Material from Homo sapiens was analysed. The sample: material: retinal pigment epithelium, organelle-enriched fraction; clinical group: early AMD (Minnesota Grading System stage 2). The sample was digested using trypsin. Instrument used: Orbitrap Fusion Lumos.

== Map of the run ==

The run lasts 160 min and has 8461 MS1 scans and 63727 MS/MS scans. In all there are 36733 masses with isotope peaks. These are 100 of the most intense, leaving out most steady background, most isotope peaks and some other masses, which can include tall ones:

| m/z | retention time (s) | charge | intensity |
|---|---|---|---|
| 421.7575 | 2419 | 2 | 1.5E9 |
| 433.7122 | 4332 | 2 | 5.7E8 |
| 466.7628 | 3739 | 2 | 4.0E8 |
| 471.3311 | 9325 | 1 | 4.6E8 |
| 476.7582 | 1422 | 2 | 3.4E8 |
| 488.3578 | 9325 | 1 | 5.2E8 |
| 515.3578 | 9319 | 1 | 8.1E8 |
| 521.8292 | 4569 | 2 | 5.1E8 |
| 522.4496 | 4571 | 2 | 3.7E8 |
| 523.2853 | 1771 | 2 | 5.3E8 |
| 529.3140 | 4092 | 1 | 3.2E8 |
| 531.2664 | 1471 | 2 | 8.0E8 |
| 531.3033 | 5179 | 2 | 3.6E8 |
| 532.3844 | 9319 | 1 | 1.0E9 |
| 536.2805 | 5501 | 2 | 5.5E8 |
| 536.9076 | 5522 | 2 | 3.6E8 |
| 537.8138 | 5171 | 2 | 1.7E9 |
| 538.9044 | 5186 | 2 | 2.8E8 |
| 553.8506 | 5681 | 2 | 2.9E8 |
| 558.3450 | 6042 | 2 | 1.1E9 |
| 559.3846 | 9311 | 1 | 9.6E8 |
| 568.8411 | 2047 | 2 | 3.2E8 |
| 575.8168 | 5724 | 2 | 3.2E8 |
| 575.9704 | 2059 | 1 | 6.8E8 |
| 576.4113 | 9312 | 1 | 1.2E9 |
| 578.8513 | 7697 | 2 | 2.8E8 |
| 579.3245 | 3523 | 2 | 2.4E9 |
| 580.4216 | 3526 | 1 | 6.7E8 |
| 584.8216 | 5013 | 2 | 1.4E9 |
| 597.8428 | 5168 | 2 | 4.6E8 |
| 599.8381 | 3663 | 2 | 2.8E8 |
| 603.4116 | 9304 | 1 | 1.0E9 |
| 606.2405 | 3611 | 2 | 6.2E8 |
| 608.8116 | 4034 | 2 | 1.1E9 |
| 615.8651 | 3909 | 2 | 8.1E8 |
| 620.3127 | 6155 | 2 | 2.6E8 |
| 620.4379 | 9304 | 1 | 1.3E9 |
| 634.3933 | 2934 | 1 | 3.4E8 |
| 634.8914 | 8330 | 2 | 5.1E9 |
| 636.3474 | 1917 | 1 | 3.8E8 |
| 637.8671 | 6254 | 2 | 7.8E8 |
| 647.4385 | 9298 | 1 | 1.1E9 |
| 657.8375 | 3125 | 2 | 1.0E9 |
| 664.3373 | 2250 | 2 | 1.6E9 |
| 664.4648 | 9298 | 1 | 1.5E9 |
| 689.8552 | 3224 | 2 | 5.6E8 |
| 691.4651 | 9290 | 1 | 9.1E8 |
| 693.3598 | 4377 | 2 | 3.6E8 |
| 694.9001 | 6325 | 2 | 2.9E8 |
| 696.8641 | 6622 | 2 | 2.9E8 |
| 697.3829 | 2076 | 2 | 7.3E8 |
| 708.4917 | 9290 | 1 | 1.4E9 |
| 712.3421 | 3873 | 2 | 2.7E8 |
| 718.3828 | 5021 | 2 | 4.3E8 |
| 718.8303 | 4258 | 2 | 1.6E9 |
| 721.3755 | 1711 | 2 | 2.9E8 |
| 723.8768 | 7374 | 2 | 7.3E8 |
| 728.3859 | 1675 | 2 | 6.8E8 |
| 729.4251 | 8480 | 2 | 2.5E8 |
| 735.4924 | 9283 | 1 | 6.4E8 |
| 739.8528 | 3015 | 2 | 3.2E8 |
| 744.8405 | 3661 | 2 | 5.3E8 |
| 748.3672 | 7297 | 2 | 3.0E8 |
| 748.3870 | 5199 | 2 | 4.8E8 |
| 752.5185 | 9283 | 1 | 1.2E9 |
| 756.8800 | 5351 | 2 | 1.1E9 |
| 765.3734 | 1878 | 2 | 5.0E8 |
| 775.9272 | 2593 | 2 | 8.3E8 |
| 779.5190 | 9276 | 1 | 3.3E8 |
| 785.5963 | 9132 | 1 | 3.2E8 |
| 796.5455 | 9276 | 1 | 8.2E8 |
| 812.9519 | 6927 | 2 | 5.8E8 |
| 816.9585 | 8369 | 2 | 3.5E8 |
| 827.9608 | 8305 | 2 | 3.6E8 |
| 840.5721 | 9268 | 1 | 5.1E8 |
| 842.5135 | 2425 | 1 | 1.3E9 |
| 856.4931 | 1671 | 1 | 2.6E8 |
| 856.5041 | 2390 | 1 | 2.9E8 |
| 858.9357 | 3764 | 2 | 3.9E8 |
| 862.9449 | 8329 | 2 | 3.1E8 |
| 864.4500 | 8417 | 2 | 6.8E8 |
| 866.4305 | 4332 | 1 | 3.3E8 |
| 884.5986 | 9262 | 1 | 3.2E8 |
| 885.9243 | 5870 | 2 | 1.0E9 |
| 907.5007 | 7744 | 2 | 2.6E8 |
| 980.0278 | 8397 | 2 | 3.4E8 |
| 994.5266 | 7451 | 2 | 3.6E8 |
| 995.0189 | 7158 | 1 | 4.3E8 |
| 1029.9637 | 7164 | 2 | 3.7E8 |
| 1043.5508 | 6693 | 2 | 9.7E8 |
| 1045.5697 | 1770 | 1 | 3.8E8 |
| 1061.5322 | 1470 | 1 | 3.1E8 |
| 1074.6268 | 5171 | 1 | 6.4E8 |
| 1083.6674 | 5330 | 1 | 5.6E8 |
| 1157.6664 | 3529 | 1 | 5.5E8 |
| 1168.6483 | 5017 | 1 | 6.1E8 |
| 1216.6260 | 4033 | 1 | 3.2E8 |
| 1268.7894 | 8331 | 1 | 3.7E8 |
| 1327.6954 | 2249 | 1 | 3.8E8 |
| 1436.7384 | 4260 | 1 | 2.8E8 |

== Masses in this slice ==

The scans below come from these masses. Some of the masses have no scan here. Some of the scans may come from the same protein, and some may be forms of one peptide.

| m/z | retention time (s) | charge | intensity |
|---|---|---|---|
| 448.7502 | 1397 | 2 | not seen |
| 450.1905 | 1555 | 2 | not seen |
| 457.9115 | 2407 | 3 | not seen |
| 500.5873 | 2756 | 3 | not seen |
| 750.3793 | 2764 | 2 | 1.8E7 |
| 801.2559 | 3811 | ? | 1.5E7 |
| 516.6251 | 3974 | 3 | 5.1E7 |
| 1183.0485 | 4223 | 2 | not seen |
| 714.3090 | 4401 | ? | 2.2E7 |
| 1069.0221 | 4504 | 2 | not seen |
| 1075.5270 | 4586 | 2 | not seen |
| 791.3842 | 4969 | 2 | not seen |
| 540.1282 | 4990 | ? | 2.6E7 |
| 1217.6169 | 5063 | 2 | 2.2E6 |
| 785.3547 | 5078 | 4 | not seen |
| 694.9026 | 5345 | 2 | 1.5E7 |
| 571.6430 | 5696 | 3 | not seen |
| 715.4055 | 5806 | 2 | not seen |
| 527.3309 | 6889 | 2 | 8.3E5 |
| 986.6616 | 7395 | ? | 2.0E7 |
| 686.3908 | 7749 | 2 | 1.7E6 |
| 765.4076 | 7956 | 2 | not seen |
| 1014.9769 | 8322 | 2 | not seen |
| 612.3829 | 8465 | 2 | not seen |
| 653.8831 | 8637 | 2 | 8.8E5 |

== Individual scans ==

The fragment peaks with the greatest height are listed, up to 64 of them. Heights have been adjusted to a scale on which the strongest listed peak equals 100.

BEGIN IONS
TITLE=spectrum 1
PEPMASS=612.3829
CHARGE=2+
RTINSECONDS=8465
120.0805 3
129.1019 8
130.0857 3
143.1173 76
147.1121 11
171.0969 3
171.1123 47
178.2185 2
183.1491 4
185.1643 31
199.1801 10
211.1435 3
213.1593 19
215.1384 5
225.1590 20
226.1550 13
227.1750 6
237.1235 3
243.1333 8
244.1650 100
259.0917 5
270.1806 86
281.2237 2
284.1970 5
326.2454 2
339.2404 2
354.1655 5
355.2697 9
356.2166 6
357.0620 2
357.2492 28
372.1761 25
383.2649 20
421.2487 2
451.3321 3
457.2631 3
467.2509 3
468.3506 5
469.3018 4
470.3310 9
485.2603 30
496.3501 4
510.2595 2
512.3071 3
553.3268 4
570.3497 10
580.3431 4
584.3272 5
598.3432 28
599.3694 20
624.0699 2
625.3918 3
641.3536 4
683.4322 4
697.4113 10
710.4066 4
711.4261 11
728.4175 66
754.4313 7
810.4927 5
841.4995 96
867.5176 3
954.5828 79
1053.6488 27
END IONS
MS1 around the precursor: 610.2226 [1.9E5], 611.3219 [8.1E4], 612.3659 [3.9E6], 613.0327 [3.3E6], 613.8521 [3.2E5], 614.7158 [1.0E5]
Peak assignments: 147.1121 y1 +K, 244.1650 y2 +P, 357.2492 y3 +L, 470.3310 y4 +L, 599.3694 y5 +E, 728.4175 y6 +E, 841.4995 y7 +L, 421.2487 y7²⁺, 954.5828 y8 +L, 1053.6488 y9 +V, 171.1123 b2 +GI, 270.1806 b3 +V, 383.2649 b4 +L, 496.3501 b5 +L, 625.3918 b6 +E, 754.4313 b7 +E, 867.5176 b8 +L, 129.1019 y1-H2O, 130.0857 y1-NH3, 226.1550 y2-H2O, 339.2404 y3-H2O, 710.4066 y6-H2O, 143.1173 a2, 355.2697 a4, 468.3506 a5, 183.1491 LP-CO internal, 185.1643 IV-CO internal, 199.1801 LL-CO internal, 211.1435 LP internal, 213.1593 IV internal, 215.1384 LE-CO internal, 227.1750 LL internal, 243.1333 LE internal, 259.0917 EE internal, 326.2454 IVL internal, 354.1655 LEE-H2O internal, 356.2166 LLE internal, 372.1761 LEE internal, 485.2603 LLEE internal
Suggested sequence: GIVLLEELLPK
Conf.: 0.99
Also possible: none
Source protein: Mitochondrial fission 1 protein (FIS1, Q9Y3D6)

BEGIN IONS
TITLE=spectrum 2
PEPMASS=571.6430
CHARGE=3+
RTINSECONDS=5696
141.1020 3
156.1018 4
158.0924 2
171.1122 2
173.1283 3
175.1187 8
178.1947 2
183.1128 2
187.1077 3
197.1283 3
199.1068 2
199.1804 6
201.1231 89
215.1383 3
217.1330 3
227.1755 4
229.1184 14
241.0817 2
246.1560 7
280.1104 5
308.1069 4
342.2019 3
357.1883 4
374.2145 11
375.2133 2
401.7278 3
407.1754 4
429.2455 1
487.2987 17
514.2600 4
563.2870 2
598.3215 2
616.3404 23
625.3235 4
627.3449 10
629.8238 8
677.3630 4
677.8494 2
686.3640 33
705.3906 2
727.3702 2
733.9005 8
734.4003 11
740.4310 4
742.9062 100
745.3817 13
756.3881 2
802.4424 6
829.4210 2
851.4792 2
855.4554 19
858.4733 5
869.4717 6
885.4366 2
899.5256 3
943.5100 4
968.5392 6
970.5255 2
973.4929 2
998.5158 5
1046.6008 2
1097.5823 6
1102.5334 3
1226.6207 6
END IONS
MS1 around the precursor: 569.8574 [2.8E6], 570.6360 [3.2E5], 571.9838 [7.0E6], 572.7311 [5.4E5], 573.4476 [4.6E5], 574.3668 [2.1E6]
Peak assignments: 175.1187 y1 +R, 246.1560 y2 +A, 374.2145 y3 +Q, 487.2987 y4 +L, 616.3404 y5 +E, 745.3817 y6 +E, 858.4733 y7 +L, 973.4929 y8 +D, 1102.5334 y9 +E, 629.8238 y10²⁺ +R, 686.3640 y11²⁺ +L, 742.9062 y12²⁺ +I, 229.1184 b2 +DI, 342.2019 b3 +I, 740.4310 b6 +LRE, 855.4554 b7 +D, 968.5392 b8 +L, 1097.5823 b9 +E, 1226.6207 b10 +E, 158.0924 y1-NH3, 357.1883 y3-NH3, 727.3702 y6-H2O, 677.3630 y11-H2O²⁺, 677.8494 y11-NH3²⁺, 733.9005 y12-H2O²⁺, 201.1231 a2, 199.1804 II-CO internal, 227.1755 II internal, 514.2600 LRED internal, 734.4003 y12-H2O²⁺ M+1
Suggested sequence: DIILREDLEELQAR
Conf.: 0.99
Also possible: none
Source protein: NADH-cytochrome b5 reductase 1 (CYB5R1, Q9UHQ9)

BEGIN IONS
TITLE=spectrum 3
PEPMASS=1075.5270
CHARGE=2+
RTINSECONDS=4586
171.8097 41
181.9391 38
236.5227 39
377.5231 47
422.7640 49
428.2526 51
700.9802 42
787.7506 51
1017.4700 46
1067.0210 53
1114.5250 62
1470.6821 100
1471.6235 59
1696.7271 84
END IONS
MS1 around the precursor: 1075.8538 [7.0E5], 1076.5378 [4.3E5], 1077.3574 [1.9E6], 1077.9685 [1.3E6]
Peak assignments: 1017.4700 y9, 1114.5250 y10 +P, 1470.6821 y14, 1696.7271 y16 +PE, 1067.0210 precursor-NH3²⁺
Suggested sequence: VLLGAPEPDSGPGPTQGSWER
Conf.: 0.60
Also possible: none
Source protein: Prolyl 3-hydroxylase 3 (P3H3, Q8IVL6), if the peptide is right

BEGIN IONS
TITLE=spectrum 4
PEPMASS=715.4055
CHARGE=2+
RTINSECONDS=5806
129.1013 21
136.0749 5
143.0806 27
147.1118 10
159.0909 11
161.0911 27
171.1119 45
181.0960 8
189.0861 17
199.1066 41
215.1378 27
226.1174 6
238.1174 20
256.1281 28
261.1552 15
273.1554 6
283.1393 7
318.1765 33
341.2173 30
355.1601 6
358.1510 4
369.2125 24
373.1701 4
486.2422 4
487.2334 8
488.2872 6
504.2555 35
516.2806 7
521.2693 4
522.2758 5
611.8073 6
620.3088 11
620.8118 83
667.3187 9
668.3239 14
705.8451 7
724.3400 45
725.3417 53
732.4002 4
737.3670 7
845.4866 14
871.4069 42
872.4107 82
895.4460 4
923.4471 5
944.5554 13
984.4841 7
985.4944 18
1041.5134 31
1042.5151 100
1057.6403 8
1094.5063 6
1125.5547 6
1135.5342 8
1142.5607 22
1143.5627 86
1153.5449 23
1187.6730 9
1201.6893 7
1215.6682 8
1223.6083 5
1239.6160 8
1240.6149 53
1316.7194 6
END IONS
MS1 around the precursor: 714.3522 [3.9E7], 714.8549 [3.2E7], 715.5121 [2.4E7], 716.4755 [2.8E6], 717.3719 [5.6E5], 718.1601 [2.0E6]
Peak assignments: 215.1378 y2 +PV, 732.4002 y6, 845.4866 y7 +I, 944.5554 y8 +V, 1057.6403 y9 +L, 1201.6893 y11 +GS, 1316.7194 y12 +D, 373.1701 b4, 1215.6682 b11, 355.1601 b4-H2O, 1187.6730 a11, 136.0749 immonium Y
Suggested sequence: IDGSLVIRPYTPV
Conf.: 0.90
Also possible: none
Source protein: NADH-cytochrome b5 reductase 1 (CYB5R1, Q9UHQ9)

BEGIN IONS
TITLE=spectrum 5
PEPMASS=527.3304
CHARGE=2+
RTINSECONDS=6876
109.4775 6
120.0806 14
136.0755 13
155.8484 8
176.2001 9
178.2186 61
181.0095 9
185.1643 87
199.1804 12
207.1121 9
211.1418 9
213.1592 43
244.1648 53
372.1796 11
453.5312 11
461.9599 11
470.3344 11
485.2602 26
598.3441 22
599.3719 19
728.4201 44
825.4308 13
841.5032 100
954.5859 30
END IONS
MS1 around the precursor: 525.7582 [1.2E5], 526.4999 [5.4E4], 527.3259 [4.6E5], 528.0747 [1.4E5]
Compared with scan 1, the neutral mass is about 170.10 Da lighter. Shared peaks include that scan's y2, y4, y5, y6, y7 and y8. Shifted by that mass: scan 1's b4 to 213.1592 (b2 here).
Peak assignments: 244.1648 y2 +PK, 470.3344 y4 +LL, 599.3719 y5 +E, 728.4201 y6 +E, 841.5032 y7 +L, 954.5859 y8 +L, 213.1592 b2 +VL, 185.1643 a2, 211.1418 LP internal, 485.2602 LLEE internal
Suggested sequence: VLLEELLPK
Conf.: 0.99
Also possible: none
Source protein: Mitochondrial fission 1 protein (FIS1, Q9Y3D6)

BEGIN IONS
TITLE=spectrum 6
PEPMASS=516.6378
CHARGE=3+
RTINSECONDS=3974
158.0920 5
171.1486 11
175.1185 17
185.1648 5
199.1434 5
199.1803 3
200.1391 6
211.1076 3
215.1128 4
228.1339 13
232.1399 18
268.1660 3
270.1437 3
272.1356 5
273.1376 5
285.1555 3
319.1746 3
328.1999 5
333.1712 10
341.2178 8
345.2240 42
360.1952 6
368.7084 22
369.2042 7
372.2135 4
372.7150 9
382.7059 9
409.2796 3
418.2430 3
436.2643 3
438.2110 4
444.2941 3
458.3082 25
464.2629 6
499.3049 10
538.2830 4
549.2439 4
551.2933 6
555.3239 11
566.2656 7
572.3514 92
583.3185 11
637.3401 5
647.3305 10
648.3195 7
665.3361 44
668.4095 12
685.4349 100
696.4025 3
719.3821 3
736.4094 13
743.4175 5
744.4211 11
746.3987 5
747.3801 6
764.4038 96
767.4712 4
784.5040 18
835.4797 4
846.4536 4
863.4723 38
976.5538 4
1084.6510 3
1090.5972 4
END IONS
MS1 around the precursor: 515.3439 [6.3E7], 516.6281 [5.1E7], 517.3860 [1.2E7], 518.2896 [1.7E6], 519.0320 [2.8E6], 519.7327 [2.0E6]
Peak assignments: 175.1185 y1 +R, 232.1399 y2 +G, 345.2240 y3 +I, 458.3082 y4 +L, 572.3514 y5 +N, 685.4349 y6 +I, 784.5040 y7 +V, 1084.6510 y10 +SNV, 199.1434 b2 +VV, 464.2629 b4 +QH, 551.2933 b5 +S, 665.3361 b6 +N, 333.1712 b6²⁺, 764.4038 b7 +V, 382.7059 b7²⁺, 863.4723 b8 +V, 976.5538 b9 +I, 1090.5972 b10 +N, 158.0920 y1-NH3, 215.1128 y2-NH3, 328.1999 y3-NH3, 555.3239 y5-NH3, 668.4095 y6-NH3, 767.4712 y7-NH3, 647.3305 b6-H2O, 746.3987 b7-H2O, 747.3801 b7-NH3, 846.4536 b8-NH3, 171.1486 a2, 436.2643 a4, 637.3401 a6, 736.4094 a7, 835.4797 a8, 200.1391 VQ-CO internal, 228.1339 VQ internal, 341.2178 INL internal, 438.2110 HSNV internal
Suggested sequence: VVQHSNVVINLIGR
Conf.: 0.99
Also possible: none
Source protein: NADH dehydrogenase [ubiquinone] 1 alpha subcomplex subunit 9, mitochondrial (NDUFA9, Q16795)

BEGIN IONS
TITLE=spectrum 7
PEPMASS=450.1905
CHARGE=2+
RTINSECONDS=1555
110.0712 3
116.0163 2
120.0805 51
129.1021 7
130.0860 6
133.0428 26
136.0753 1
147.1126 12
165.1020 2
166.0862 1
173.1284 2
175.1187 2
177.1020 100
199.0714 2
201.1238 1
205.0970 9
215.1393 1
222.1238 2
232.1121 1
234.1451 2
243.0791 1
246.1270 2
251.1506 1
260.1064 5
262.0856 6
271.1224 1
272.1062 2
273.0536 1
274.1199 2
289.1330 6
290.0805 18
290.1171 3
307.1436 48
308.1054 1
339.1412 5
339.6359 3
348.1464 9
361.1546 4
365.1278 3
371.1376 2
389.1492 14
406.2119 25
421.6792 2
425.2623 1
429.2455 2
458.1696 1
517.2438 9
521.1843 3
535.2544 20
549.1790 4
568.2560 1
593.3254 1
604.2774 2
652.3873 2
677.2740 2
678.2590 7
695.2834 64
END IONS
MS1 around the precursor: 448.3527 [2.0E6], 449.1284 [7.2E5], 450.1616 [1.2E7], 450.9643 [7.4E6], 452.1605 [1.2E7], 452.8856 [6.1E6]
Peak assignments: 147.1126 y1 +K, 307.1436 y2 +C[Carbamidomethyl], 406.2119 y3 +V, 535.2544 y4 +E, 695.2834 y5 +C[Carbamidomethyl], 348.1464 y5²⁺, 421.6792 y6²⁺ +F, 205.0970 b2 +GF, 365.1278 b3 +C[Carbamidomethyl], 129.1021 y1-H2O, 130.0860 y1-NH3, 289.1330 y2-H2O, 290.1171 y2-NH3, 517.2438 y4-H2O, 677.2740 y5-H2O, 678.2590 y5-NH3, 339.1412 y5-H2O²⁺, 339.6359 y5-NH3²⁺, 177.1020 a2, 232.1121 VC[Carbamidomethyl]-CO internal, 260.1064 VC[Carbamidomethyl] internal, 262.0856 C[Carbamidomethyl]E-CO internal, 290.0805 C[Carbamidomethyl]E internal, 308.1054 FC[Carbamidomethyl] internal, 371.1376 C[Carbamidomethyl]EV-H2O internal, 389.1492 C[Carbamidomethyl]EV internal, 549.1790 C[Carbamidomethyl]EVC[Carbamidomethyl] internal, 120.0805 immonium F, 133.0428 immonium C(cam)
Suggested sequence: GFC[Carbamidomethyl]EVC[Carbamidomethyl]K
Conf.: 0.99
Also possible: none
Source protein: Prosaposin (PSAP, P07602)

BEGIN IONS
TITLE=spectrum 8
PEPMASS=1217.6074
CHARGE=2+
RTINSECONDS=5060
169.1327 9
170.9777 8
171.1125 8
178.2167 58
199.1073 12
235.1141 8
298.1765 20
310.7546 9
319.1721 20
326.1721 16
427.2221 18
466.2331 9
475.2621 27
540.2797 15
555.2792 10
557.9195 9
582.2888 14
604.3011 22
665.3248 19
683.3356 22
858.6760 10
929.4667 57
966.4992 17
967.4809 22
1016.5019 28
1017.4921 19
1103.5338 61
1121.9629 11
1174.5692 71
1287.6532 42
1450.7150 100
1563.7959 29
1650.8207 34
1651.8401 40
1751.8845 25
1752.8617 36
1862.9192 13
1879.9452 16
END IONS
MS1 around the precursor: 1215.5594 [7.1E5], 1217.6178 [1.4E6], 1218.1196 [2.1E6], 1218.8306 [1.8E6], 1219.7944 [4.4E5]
Peak assignments: 319.1721 y3 +SGR, 475.2621 y5 +GV, 604.3011 y6 +E, 929.4667 y9 +PEV, 1016.5019 y10 +S, 1103.5338 y11 +S, 1174.5692 y12 +A, 1287.6532 y13 +L, 1450.7150 y14 +Y, 1563.7959 y15 +I, 1650.8207 y16 +S, 1751.8845 y17 +T, 1879.9452 y18 +Q, 199.1073 b2 +TP, 298.1765 b3 +V, 427.2221 b4 +E, 555.2792 b6 +GA, 683.3356 b7 +Q, 1862.9192 y18-NH3, 466.2331 b5-H2O, 665.3248 b7-H2O, 966.4992 b10-H2O, 967.4809 b10-NH3, 171.1125 a2, 326.1721 PVE internal, 582.2888 PVEGAQ internal
Suggested sequence: TPVEGAQTSIYLASSPEVEGVSGR
Conf.: 0.99
Also possible: none
Source protein: Retinol dehydrogenase 14 (RDH14, Q9HBH5)

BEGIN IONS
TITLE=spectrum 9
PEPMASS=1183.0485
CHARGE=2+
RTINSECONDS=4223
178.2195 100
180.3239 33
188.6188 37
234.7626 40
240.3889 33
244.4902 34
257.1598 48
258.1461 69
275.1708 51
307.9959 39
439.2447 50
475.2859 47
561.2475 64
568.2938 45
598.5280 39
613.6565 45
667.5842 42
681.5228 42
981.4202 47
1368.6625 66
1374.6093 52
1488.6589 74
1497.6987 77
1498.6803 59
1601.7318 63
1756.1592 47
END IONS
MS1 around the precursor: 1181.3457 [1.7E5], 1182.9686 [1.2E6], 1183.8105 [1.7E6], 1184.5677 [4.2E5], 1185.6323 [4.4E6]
Peak assignments: 275.1708 y2 +QK, 475.2859 y4 +SL, 561.2475 b5, 1374.6093 b13, 1488.6589 b14 +N, 1601.7318 b15 +L, 257.1598 y2-H2O, 258.1461 y2-NH3
Suggested sequence: GEMSRPGEVC[Carbamidomethyl]SALNLC[Carbamidomethyl]ESLQK
Conf.: 0.90
Also possible: none
Source protein: Prosaposin (PSAP, P07602)

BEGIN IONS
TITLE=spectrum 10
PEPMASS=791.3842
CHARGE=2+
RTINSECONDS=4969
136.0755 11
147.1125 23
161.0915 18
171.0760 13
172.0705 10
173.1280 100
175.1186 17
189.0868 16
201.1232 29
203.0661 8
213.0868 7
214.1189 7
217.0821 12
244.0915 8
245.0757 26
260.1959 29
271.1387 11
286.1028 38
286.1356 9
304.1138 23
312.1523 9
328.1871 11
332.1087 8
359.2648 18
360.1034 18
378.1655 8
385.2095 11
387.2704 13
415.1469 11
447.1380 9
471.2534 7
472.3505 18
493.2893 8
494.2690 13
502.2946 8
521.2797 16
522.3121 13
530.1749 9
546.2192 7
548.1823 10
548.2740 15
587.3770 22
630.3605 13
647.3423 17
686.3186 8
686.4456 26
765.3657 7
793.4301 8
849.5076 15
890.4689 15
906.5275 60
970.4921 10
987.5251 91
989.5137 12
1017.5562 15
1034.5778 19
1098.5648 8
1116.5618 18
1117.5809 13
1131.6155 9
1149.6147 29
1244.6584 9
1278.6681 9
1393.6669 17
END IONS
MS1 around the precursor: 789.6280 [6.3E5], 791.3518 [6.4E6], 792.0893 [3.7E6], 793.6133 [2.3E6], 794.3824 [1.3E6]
Peak assignments: 147.1125 y1 +K, 260.1959 y2 +I, 359.2648 y3 +V, 472.3505 y4 +L, 587.3770 y5 +D, 686.4456 y6 +V, 849.5076 y7 +Y, 906.5275 y8 +G, 1034.5778 y9 +Q, 1149.6147 y10 +D, 1278.6681 y11 +E, 189.0868 b2 +TS, 304.1138 b3 +D, 548.1823 b5 +ED, 1017.5562 y9-NH3, 171.0760 b2-H2O, 286.1028 b3-H2O, 415.1469 b4-H2O, 530.1749 b5-H2O, 161.0915 a2, 203.0661 SD internal, 217.0821 DE-CO internal, 244.0915 DQ internal, 245.0757 DE internal, 328.1871 VDL internal, 332.1087 SDE internal, 360.1034 DED internal, 378.1655 YVD internal, 447.1380 SDED internal, 136.0755 immonium Y
Suggested sequence: TSDEDQGYVDLVIK
Conf.: 0.99
Also possible: none
Source protein: NADH-cytochrome b5 reductase 1 (CYB5R1, Q9UHQ9)

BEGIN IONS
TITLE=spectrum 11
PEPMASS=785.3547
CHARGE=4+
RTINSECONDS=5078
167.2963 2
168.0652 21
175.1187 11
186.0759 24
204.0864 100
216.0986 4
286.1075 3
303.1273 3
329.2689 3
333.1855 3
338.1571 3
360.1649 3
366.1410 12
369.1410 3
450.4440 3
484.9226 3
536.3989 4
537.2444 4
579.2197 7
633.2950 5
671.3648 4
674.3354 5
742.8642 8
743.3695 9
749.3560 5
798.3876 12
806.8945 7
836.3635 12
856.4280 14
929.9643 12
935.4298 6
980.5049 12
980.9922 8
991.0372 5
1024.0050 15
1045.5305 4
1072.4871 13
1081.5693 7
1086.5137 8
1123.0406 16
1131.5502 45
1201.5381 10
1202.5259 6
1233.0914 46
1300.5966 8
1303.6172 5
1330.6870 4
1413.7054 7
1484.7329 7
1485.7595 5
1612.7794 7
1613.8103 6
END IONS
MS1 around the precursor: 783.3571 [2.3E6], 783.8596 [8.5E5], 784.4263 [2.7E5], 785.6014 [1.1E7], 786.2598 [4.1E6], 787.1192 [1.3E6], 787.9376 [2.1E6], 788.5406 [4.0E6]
Peak assignments: 175.1187 y1 +R, 579.2197 y4 +EC[Carbamidomethyl]D, 836.3635 y6 +KE, 935.4298 y7 +V, 1072.4871 y8 +H, 1201.5381 y9 +E, 1300.5966 y10 +V, 1484.7329 y12 +AL, 742.8642 y12²⁺, 1612.7794 y13 +Q, 806.8945 y13²⁺, 856.4280 y14²⁺ +V, 929.9643 y15²⁺ +F, 1024.0050 y17²⁺ +ST, 216.0986 b2 +TN, 303.1273 b3 +S, 798.3876 y13-NH3²⁺, 286.1075 b3-NH3, 633.2950 b6-NH3, 168.0652 HexNAc-2H2O oxonium, 186.0759 HexNAc-H2O oxonium, 204.0864 HexNAc oxonium, 366.1410 HexHexNAc oxonium, 1131.5502 Y0²⁺, 1233.0914 Y1²⁺, 743.3695 y12²⁺ M+1
Suggested sequence: TNSTFVQALVEHVKEEC[Carbamidomethyl]DR carrying about 876 Da of N-glycan of unsettled composition
Conf.: 0.90
Also possible: none
Source protein: Prosaposin (PSAP, P07602)

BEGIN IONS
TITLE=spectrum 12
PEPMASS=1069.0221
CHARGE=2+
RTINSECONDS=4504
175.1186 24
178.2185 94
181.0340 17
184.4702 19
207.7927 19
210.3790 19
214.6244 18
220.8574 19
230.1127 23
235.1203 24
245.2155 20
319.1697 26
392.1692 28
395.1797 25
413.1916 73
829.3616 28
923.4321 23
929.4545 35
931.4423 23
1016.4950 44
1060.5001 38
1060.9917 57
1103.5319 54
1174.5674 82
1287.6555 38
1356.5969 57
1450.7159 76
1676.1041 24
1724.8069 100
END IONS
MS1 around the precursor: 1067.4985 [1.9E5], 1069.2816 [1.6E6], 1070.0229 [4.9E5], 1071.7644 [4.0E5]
Compared with scan 8, this peptide measures about 297.17 Da lighter. Shared peaks include that scan's y3, y9, y10, y11, y12, y13 and y14.
Peak assignments: 175.1186 y1 +R, 319.1697 y3 +SG, 929.4545 y9, 1016.4950 y10 +S, 1103.5319 y11 +S, 1174.5674 y12 +A, 1287.6555 y13 +L, 1450.7159 y14 +Y, 230.1127 a3, 1060.5001 precursor-NH3²⁺
Suggested sequence: EGAQTSIYLASSPEVEGVSGR
Conf.: 0.90
Also possible: none
Source protein: Retinol dehydrogenase 14 (RDH14, Q9HBH5)

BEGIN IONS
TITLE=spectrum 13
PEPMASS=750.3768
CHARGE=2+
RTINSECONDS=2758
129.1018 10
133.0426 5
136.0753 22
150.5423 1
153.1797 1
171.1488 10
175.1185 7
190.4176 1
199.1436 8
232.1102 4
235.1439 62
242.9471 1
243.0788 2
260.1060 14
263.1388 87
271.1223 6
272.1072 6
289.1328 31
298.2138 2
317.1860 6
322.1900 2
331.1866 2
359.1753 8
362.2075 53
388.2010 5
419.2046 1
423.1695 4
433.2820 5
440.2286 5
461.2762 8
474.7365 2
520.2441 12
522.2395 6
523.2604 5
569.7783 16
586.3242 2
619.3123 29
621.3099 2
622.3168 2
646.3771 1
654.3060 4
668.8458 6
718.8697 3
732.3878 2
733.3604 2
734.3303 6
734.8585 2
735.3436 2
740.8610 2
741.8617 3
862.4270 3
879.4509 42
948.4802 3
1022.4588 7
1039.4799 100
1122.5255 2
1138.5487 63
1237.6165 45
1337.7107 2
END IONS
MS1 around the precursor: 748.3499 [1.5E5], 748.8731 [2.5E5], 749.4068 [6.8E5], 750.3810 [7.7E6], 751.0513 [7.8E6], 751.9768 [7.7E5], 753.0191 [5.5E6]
Peak assignments: 175.1185 y1 +R, 322.1900 y2 +F, 523.2604 y4 +SN, 654.3060 y5 +M, 879.4509 y7 +KP, 440.2286 y7²⁺, 1039.4799 y8 +C[Carbamidomethyl], 520.2441 y8²⁺, 1138.5487 y9 +V, 569.7783 y9²⁺, 1237.6165 y10 +V, 619.3123 y10²⁺, 668.8458 y11²⁺ +V, 263.1388 b2 +YV, 362.2075 b3 +V, 461.2762 b4 +V, 621.3099 b5 +C[Carbamidomethyl], 419.2046 y3-NH3, 734.3303 y6-NH3, 862.4270 y7-NH3, 1022.4588 y8-NH3, 235.1439 a2, 433.2820 a4, 741.8617 precursor-NH3²⁺, 171.1488 VV-CO internal, 199.1436 VV internal, 232.1102 VC[Carbamidomethyl]-CO internal, 260.1060 VC[Carbamidomethyl] internal, 289.1328 C[Carbamidomethyl]K internal, 298.2138 VVV internal, 359.1753 VVC[Carbamidomethyl] internal, 388.2010 VC[Carbamidomethyl]K internal, 133.0426 immonium C(cam), 136.0753 immonium Y
Suggested sequence: YVVVC[Carbamidomethyl]KPMSNFR
Conf.: 0.99
Also possible: none
Source protein: Rhodopsin (RHO, P08100)

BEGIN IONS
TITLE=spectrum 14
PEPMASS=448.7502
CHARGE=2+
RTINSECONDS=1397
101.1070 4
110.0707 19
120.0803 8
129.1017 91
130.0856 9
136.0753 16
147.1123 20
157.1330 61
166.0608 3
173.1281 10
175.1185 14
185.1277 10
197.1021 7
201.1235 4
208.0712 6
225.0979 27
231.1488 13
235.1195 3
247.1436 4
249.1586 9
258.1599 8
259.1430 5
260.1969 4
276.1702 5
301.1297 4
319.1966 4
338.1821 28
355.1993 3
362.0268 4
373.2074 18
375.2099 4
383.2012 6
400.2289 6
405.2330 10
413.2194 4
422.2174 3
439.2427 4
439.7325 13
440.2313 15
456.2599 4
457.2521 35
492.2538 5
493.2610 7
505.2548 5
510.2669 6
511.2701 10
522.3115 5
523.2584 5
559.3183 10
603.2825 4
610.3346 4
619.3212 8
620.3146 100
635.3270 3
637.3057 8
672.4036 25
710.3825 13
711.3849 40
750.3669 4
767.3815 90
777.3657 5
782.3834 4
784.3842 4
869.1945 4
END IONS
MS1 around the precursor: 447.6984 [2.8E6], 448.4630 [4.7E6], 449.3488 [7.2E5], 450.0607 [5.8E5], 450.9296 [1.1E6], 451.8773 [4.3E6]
Peak assignments: 147.1123 y1 +K, 260.1969 y2 +I, 559.3183 y5 +NAN, 672.4036 y6 +L, 405.2330 y7²⁺ +H, 225.0979 b2 +SH, 338.1821 b3 +L, 523.2584 b5 +NA, 637.3057 b6 +N, 129.1017 y1-H2O, 130.0856 y1-NH3, 505.2548 b5-H2O, 197.1021 a2, 101.1070 immonium K, 110.0707 immonium H
Suggested sequence: SHLNANIK
Conf.: 0.99
Also possible: none
Source protein: NADH dehydrogenase [ubiquinone] 1 alpha subcomplex subunit 9, mitochondrial (NDUFA9, Q16795)

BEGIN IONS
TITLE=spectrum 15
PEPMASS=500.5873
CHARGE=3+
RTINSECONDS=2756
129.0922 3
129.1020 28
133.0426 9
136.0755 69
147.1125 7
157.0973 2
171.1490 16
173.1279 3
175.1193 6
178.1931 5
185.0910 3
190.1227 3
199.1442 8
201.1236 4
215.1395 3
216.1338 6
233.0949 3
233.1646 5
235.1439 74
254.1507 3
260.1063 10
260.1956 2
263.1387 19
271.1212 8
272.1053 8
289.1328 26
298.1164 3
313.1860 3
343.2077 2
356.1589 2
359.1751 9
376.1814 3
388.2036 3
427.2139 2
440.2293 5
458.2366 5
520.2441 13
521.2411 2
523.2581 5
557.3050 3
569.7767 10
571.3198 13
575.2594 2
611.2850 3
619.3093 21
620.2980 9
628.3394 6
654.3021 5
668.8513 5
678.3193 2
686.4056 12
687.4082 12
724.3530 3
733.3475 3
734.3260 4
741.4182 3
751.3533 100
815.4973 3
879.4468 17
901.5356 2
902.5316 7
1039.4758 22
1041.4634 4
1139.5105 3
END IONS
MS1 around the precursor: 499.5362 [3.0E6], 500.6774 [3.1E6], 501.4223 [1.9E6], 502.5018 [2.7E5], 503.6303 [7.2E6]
Same neutral mass as scan 13, at another charge and at about the same time. Shared peaks include scan 13's y5, y7, y7²⁺, y8, y8²⁺, y9²⁺, y10²⁺ and y11²⁺.
Peak assignments: 175.1193 y1 +R, 523.2581 y4 +SNF, 654.3021 y5 +M, 751.3533 y6 +P, 376.1814 y6²⁺, 879.4468 y7 +K, 440.2293 y7²⁺, 1039.4758 y8 +C[Carbamidomethyl], 520.2441 y8²⁺, 569.7767 y9²⁺ +V, 619.3093 y10²⁺ +V, 668.8513 y11²⁺ +V, 263.1387 b2 +YV, 733.3475 y6-H2O, 734.3260 y6-NH3, 235.1439 a2, 171.1490 VV-CO internal, 199.1442 VV internal, 260.1063 VC[Carbamidomethyl] internal, 289.1328 C[Carbamidomethyl]K internal, 359.1751 VVC[Carbamidomethyl] internal, 388.2036 VC[Carbamidomethyl]K internal, 133.0426 immonium C(cam), 136.0755 immonium Y
Suggested sequence: YVVVC[Carbamidomethyl]KPMSNFR
Conf.: 0.99
Also possible: none
Source protein: Rhodopsin (RHO, P08100)

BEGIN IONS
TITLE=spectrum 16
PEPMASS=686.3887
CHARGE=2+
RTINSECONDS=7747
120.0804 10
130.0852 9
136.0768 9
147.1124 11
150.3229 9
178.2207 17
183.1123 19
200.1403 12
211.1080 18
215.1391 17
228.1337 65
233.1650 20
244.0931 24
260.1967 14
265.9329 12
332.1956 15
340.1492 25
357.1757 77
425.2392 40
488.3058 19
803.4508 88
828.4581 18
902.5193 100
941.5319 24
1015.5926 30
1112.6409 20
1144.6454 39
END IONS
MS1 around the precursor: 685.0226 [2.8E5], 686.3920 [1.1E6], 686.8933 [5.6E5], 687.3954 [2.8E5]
Peak assignments: 147.1124 y1 +K, 260.1967 y2 +L, 488.3058 y4 +DL, 803.4508 y7 +SVE, 902.5193 y8 +V, 1015.5926 y9 +L, 1144.6454 y10 +E, 228.1337 b2 +LN, 357.1757 b3 +E, 130.0852 y1-NH3, 211.1080 b2-NH3, 340.1492 b3-NH3, 200.1403 a2, 244.0931 NE internal
Suggested sequence: LNELVSVEDLLK
Conf.: 0.99
Also possible: none
Source protein: Mitochondrial fission 1 protein (FIS1, Q9Y3D6)

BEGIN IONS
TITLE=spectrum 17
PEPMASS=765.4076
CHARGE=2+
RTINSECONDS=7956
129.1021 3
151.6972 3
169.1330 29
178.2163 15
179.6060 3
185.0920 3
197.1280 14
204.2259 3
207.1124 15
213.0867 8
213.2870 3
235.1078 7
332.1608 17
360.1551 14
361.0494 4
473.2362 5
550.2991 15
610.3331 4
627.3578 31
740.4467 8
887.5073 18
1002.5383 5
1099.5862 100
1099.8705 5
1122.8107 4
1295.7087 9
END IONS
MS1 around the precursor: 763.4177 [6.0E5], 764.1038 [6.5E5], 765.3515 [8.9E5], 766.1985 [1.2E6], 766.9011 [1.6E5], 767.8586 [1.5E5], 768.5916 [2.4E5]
Peak assignments: 627.3578 y5, 740.4467 y6 +L, 887.5073 y7 +F, 1002.5383 y8 +D, 1099.5862 y9 +P, 550.2991 y9²⁺, 1295.7087 y11 +PV, 235.1078 b2 +SF, 332.1608 b3 +P, 610.3331 y5-NH3, 207.1124 a2, 169.1330 PV-CO internal, 185.0920 PD-CO internal, 197.1280 PV internal, 213.0867 PD internal, 360.1551 PDF internal, 473.2362 PDFL internal
Suggested sequence: SFPVPDFLPNQLR
Conf.: 0.99
Also possible: none
Source protein: Prolyl 3-hydroxylase 3 (P3H3, Q8IVL6)

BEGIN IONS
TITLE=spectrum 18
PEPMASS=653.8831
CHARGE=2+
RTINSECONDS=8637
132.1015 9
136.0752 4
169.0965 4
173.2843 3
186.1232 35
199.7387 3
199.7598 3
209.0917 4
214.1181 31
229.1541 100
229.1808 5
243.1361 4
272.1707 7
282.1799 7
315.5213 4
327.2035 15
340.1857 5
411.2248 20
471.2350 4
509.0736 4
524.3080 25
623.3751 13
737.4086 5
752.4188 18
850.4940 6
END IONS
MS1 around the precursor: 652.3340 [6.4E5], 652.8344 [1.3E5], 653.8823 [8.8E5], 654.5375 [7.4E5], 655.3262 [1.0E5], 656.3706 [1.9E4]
Peak assignments: 132.1015 y1 +I, 229.1541 y2 +P, 214.1181 b2 +NV, 327.2035 b3 +I, 737.4086 b7, 850.4940 b8 +L, 340.1857 y3-H2O, 186.1232 a2, 169.0965 PA internal, 282.1799 IPA internal, 411.2248 PALE internal, 524.3080 PALEL internal, 623.3751 PALELV internal
Suggested sequence: NVIPALELVEPI
Conf.: 0.99
Also possible: none
Source protein: Prosaposin (PSAP, P07602)

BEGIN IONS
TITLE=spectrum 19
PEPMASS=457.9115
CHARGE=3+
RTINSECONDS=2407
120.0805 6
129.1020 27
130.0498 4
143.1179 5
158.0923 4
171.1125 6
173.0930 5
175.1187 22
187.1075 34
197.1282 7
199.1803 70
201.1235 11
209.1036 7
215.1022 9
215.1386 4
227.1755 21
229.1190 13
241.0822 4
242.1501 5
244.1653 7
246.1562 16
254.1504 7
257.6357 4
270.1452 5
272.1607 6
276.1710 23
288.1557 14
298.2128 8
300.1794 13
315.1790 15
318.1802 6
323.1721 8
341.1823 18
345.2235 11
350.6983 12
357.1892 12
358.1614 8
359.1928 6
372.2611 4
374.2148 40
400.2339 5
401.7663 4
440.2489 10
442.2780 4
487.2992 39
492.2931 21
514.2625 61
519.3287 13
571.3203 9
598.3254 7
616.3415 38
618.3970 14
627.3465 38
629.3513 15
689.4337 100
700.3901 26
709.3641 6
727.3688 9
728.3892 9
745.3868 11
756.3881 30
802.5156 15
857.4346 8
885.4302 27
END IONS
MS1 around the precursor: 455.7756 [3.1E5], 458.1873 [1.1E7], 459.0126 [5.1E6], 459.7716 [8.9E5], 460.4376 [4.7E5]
Relative to scan 2, this peptide measures about 341.19 Da lighter. Shared peaks include scan 2's y1, y2, y3, y4, y5 and y6. Shifted by that mass: scan 2's b7 to 514.2625 (b4 here), b8 to 627.3465 (b5 here), b9 to 756.3881 (b6 here), b10 to 885.4302 (b7 here).
Peak assignments: 175.1187 y1 +R, 246.1562 y2 +A, 374.2148 y3 +Q, 487.2992 y4 +L, 616.3415 y5 +E, 745.3868 y6 +E, 514.2625 b4, 257.6357 b4²⁺, 627.3465 b5 +L, 756.3881 b6 +E, 885.4302 b7 +E, 158.0923 y1-NH3, 357.1892 y3-NH3, 598.3254 y5-H2O, 727.3688 y6-H2O, 728.3892 a6, 857.4346 a7, 358.1614 EDL internal
Suggested sequence: LREDLEELQAR
Conf.: 0.99
Also possible: none
Source protein: NADH-cytochrome b5 reductase 1 (CYB5R1, Q9UHQ9)

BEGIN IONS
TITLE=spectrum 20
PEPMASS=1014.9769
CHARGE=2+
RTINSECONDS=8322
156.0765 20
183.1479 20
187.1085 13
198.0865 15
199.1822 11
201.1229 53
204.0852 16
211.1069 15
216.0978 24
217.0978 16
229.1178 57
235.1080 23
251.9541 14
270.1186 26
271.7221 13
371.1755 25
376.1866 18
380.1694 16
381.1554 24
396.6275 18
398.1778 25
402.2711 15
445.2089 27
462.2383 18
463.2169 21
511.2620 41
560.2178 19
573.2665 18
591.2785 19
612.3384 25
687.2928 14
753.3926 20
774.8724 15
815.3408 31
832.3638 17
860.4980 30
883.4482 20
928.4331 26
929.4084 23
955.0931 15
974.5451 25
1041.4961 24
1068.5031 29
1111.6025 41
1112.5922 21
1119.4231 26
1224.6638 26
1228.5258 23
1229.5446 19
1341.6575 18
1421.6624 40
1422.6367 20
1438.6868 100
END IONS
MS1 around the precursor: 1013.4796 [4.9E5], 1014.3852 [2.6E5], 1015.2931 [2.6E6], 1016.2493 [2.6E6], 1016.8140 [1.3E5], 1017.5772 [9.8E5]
Peak assignments: 156.0765 y1 +H, 270.1186 y2 +N, 398.1778 y3 +Q, 511.2620 y4 +L, 753.3926 y6 +EL, 1068.5031 y8 +WE, 1228.5258 y9 +C[Carbamidomethyl], 1438.6868 y11 +PI, 229.1178 b2 +EV, 376.1866 b3 +F, 463.2169 b4 +S, 591.2785 b5 +Q, 380.1694 y3-H2O, 381.1554 y3-NH3, 1421.6624 y11-NH3, 774.8724 y12-H2O²⁺, 211.1069 b2-H2O, 445.2089 b4-H2O, 573.2665 b5-H2O, 201.1229 a2, 198.0865 SQ-H2O internal, 216.0978 SQ internal, 217.0978 FS-H2O internal, 235.1080 FS internal, 371.1755 PIC[Carbamidomethyl] internal, 815.3408 PIC[Carbamidomethyl]WEE internal
Suggested sequence: EVFSQPIC[Carbamidomethyl]WEELLQNH
Conf.: 0.99
Also possible: none
Source protein: Striatin-interacting protein 2 (STRIP2, Q9ULQ0)

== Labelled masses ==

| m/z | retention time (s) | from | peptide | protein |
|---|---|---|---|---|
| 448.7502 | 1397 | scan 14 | SHLNANIK | NDUFA9 |
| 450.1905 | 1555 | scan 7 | GFC[Carbamidomethyl]EVC[Carbamidomethyl]K | PSAP |
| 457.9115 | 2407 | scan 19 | LREDLEELQAR | CYB5R1 |
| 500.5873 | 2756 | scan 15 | YVVVC[Carbamidomethyl]KPMSNFR | RHO |
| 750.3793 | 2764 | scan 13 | YVVVC[Carbamidomethyl]KPMSNFR | RHO |
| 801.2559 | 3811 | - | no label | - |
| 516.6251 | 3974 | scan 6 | VVQHSNVVINLIGR | NDUFA9 |
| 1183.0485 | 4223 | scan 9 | GEMSRPGEVC[Carbamidomethyl]SALNLC[Carbamidomethyl]ESLQK | PSAP |
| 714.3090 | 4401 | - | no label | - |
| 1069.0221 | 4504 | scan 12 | EGAQTSIYLASSPEVEGVSGR | RDH14 |
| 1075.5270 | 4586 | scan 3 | VLLGAPEPDSGPGPTQGSWER (uncertain) | P3H3, if the peptide is right |
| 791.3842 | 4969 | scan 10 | TSDEDQGYVDLVIK | CYB5R1 |
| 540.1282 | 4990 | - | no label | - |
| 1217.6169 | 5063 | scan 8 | TPVEGAQTSIYLASSPEVEGVSGR | RDH14 |
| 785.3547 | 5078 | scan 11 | TNSTFVQALVEHVKEEC[Carbamidomethyl]DR plus an N-glycan near 876 Da; its composition is open | PSAP |
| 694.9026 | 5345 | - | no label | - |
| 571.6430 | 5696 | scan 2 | DIILREDLEELQAR | CYB5R1 |
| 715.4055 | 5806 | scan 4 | IDGSLVIRPYTPV | CYB5R1 |
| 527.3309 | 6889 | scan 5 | VLLEELLPK | FIS1 |
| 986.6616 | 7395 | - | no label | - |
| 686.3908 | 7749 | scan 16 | LNELVSVEDLLK | FIS1 |
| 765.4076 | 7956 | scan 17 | SFPVPDFLPNQLR | P3H3 |
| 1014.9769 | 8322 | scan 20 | EVFSQPIC[Carbamidomethyl]WEELLQNH | STRIP2 |
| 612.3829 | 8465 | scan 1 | GIVLLEELLPK | FIS1 |
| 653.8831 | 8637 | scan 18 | NVIPALELVEPI | PSAP |

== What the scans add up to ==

- Scans 1, 5 and 16: 3 peptides of Mitochondrial fission 1 protein (FIS1, Q9Y3D6). These scans cover residues 5-16 and 54-64 of its 152 residues.
- Scans 2, 4, 10 and 19: 4 peptides of NADH-cytochrome b5 reductase 1 (CYB5R1, Q9UHQ9). These scans cover residues 89-115 and 219-232 of its 305 residues.
- Scans 6 and 14: 2 peptides of NADH dehydrogenase [ubiquinone] 1 alpha subcomplex subunit 9, mitochondrial (NDUFA9, Q16795). These scans cover residues 119-132 and 168-175 of its 377 residues.
- Scans 7, 9, 11 and 18: 4 peptides of Prosaposin (PSAP, P07602). These scans cover residues 123-143, 214-232, 291-302 and 407-413 of its 524 residues.
- Scans 8 and 12: 2 peptides of Retinol dehydrogenase 14 (RDH14, Q9HBH5). These scans cover residues 278-301 of its 336 residues.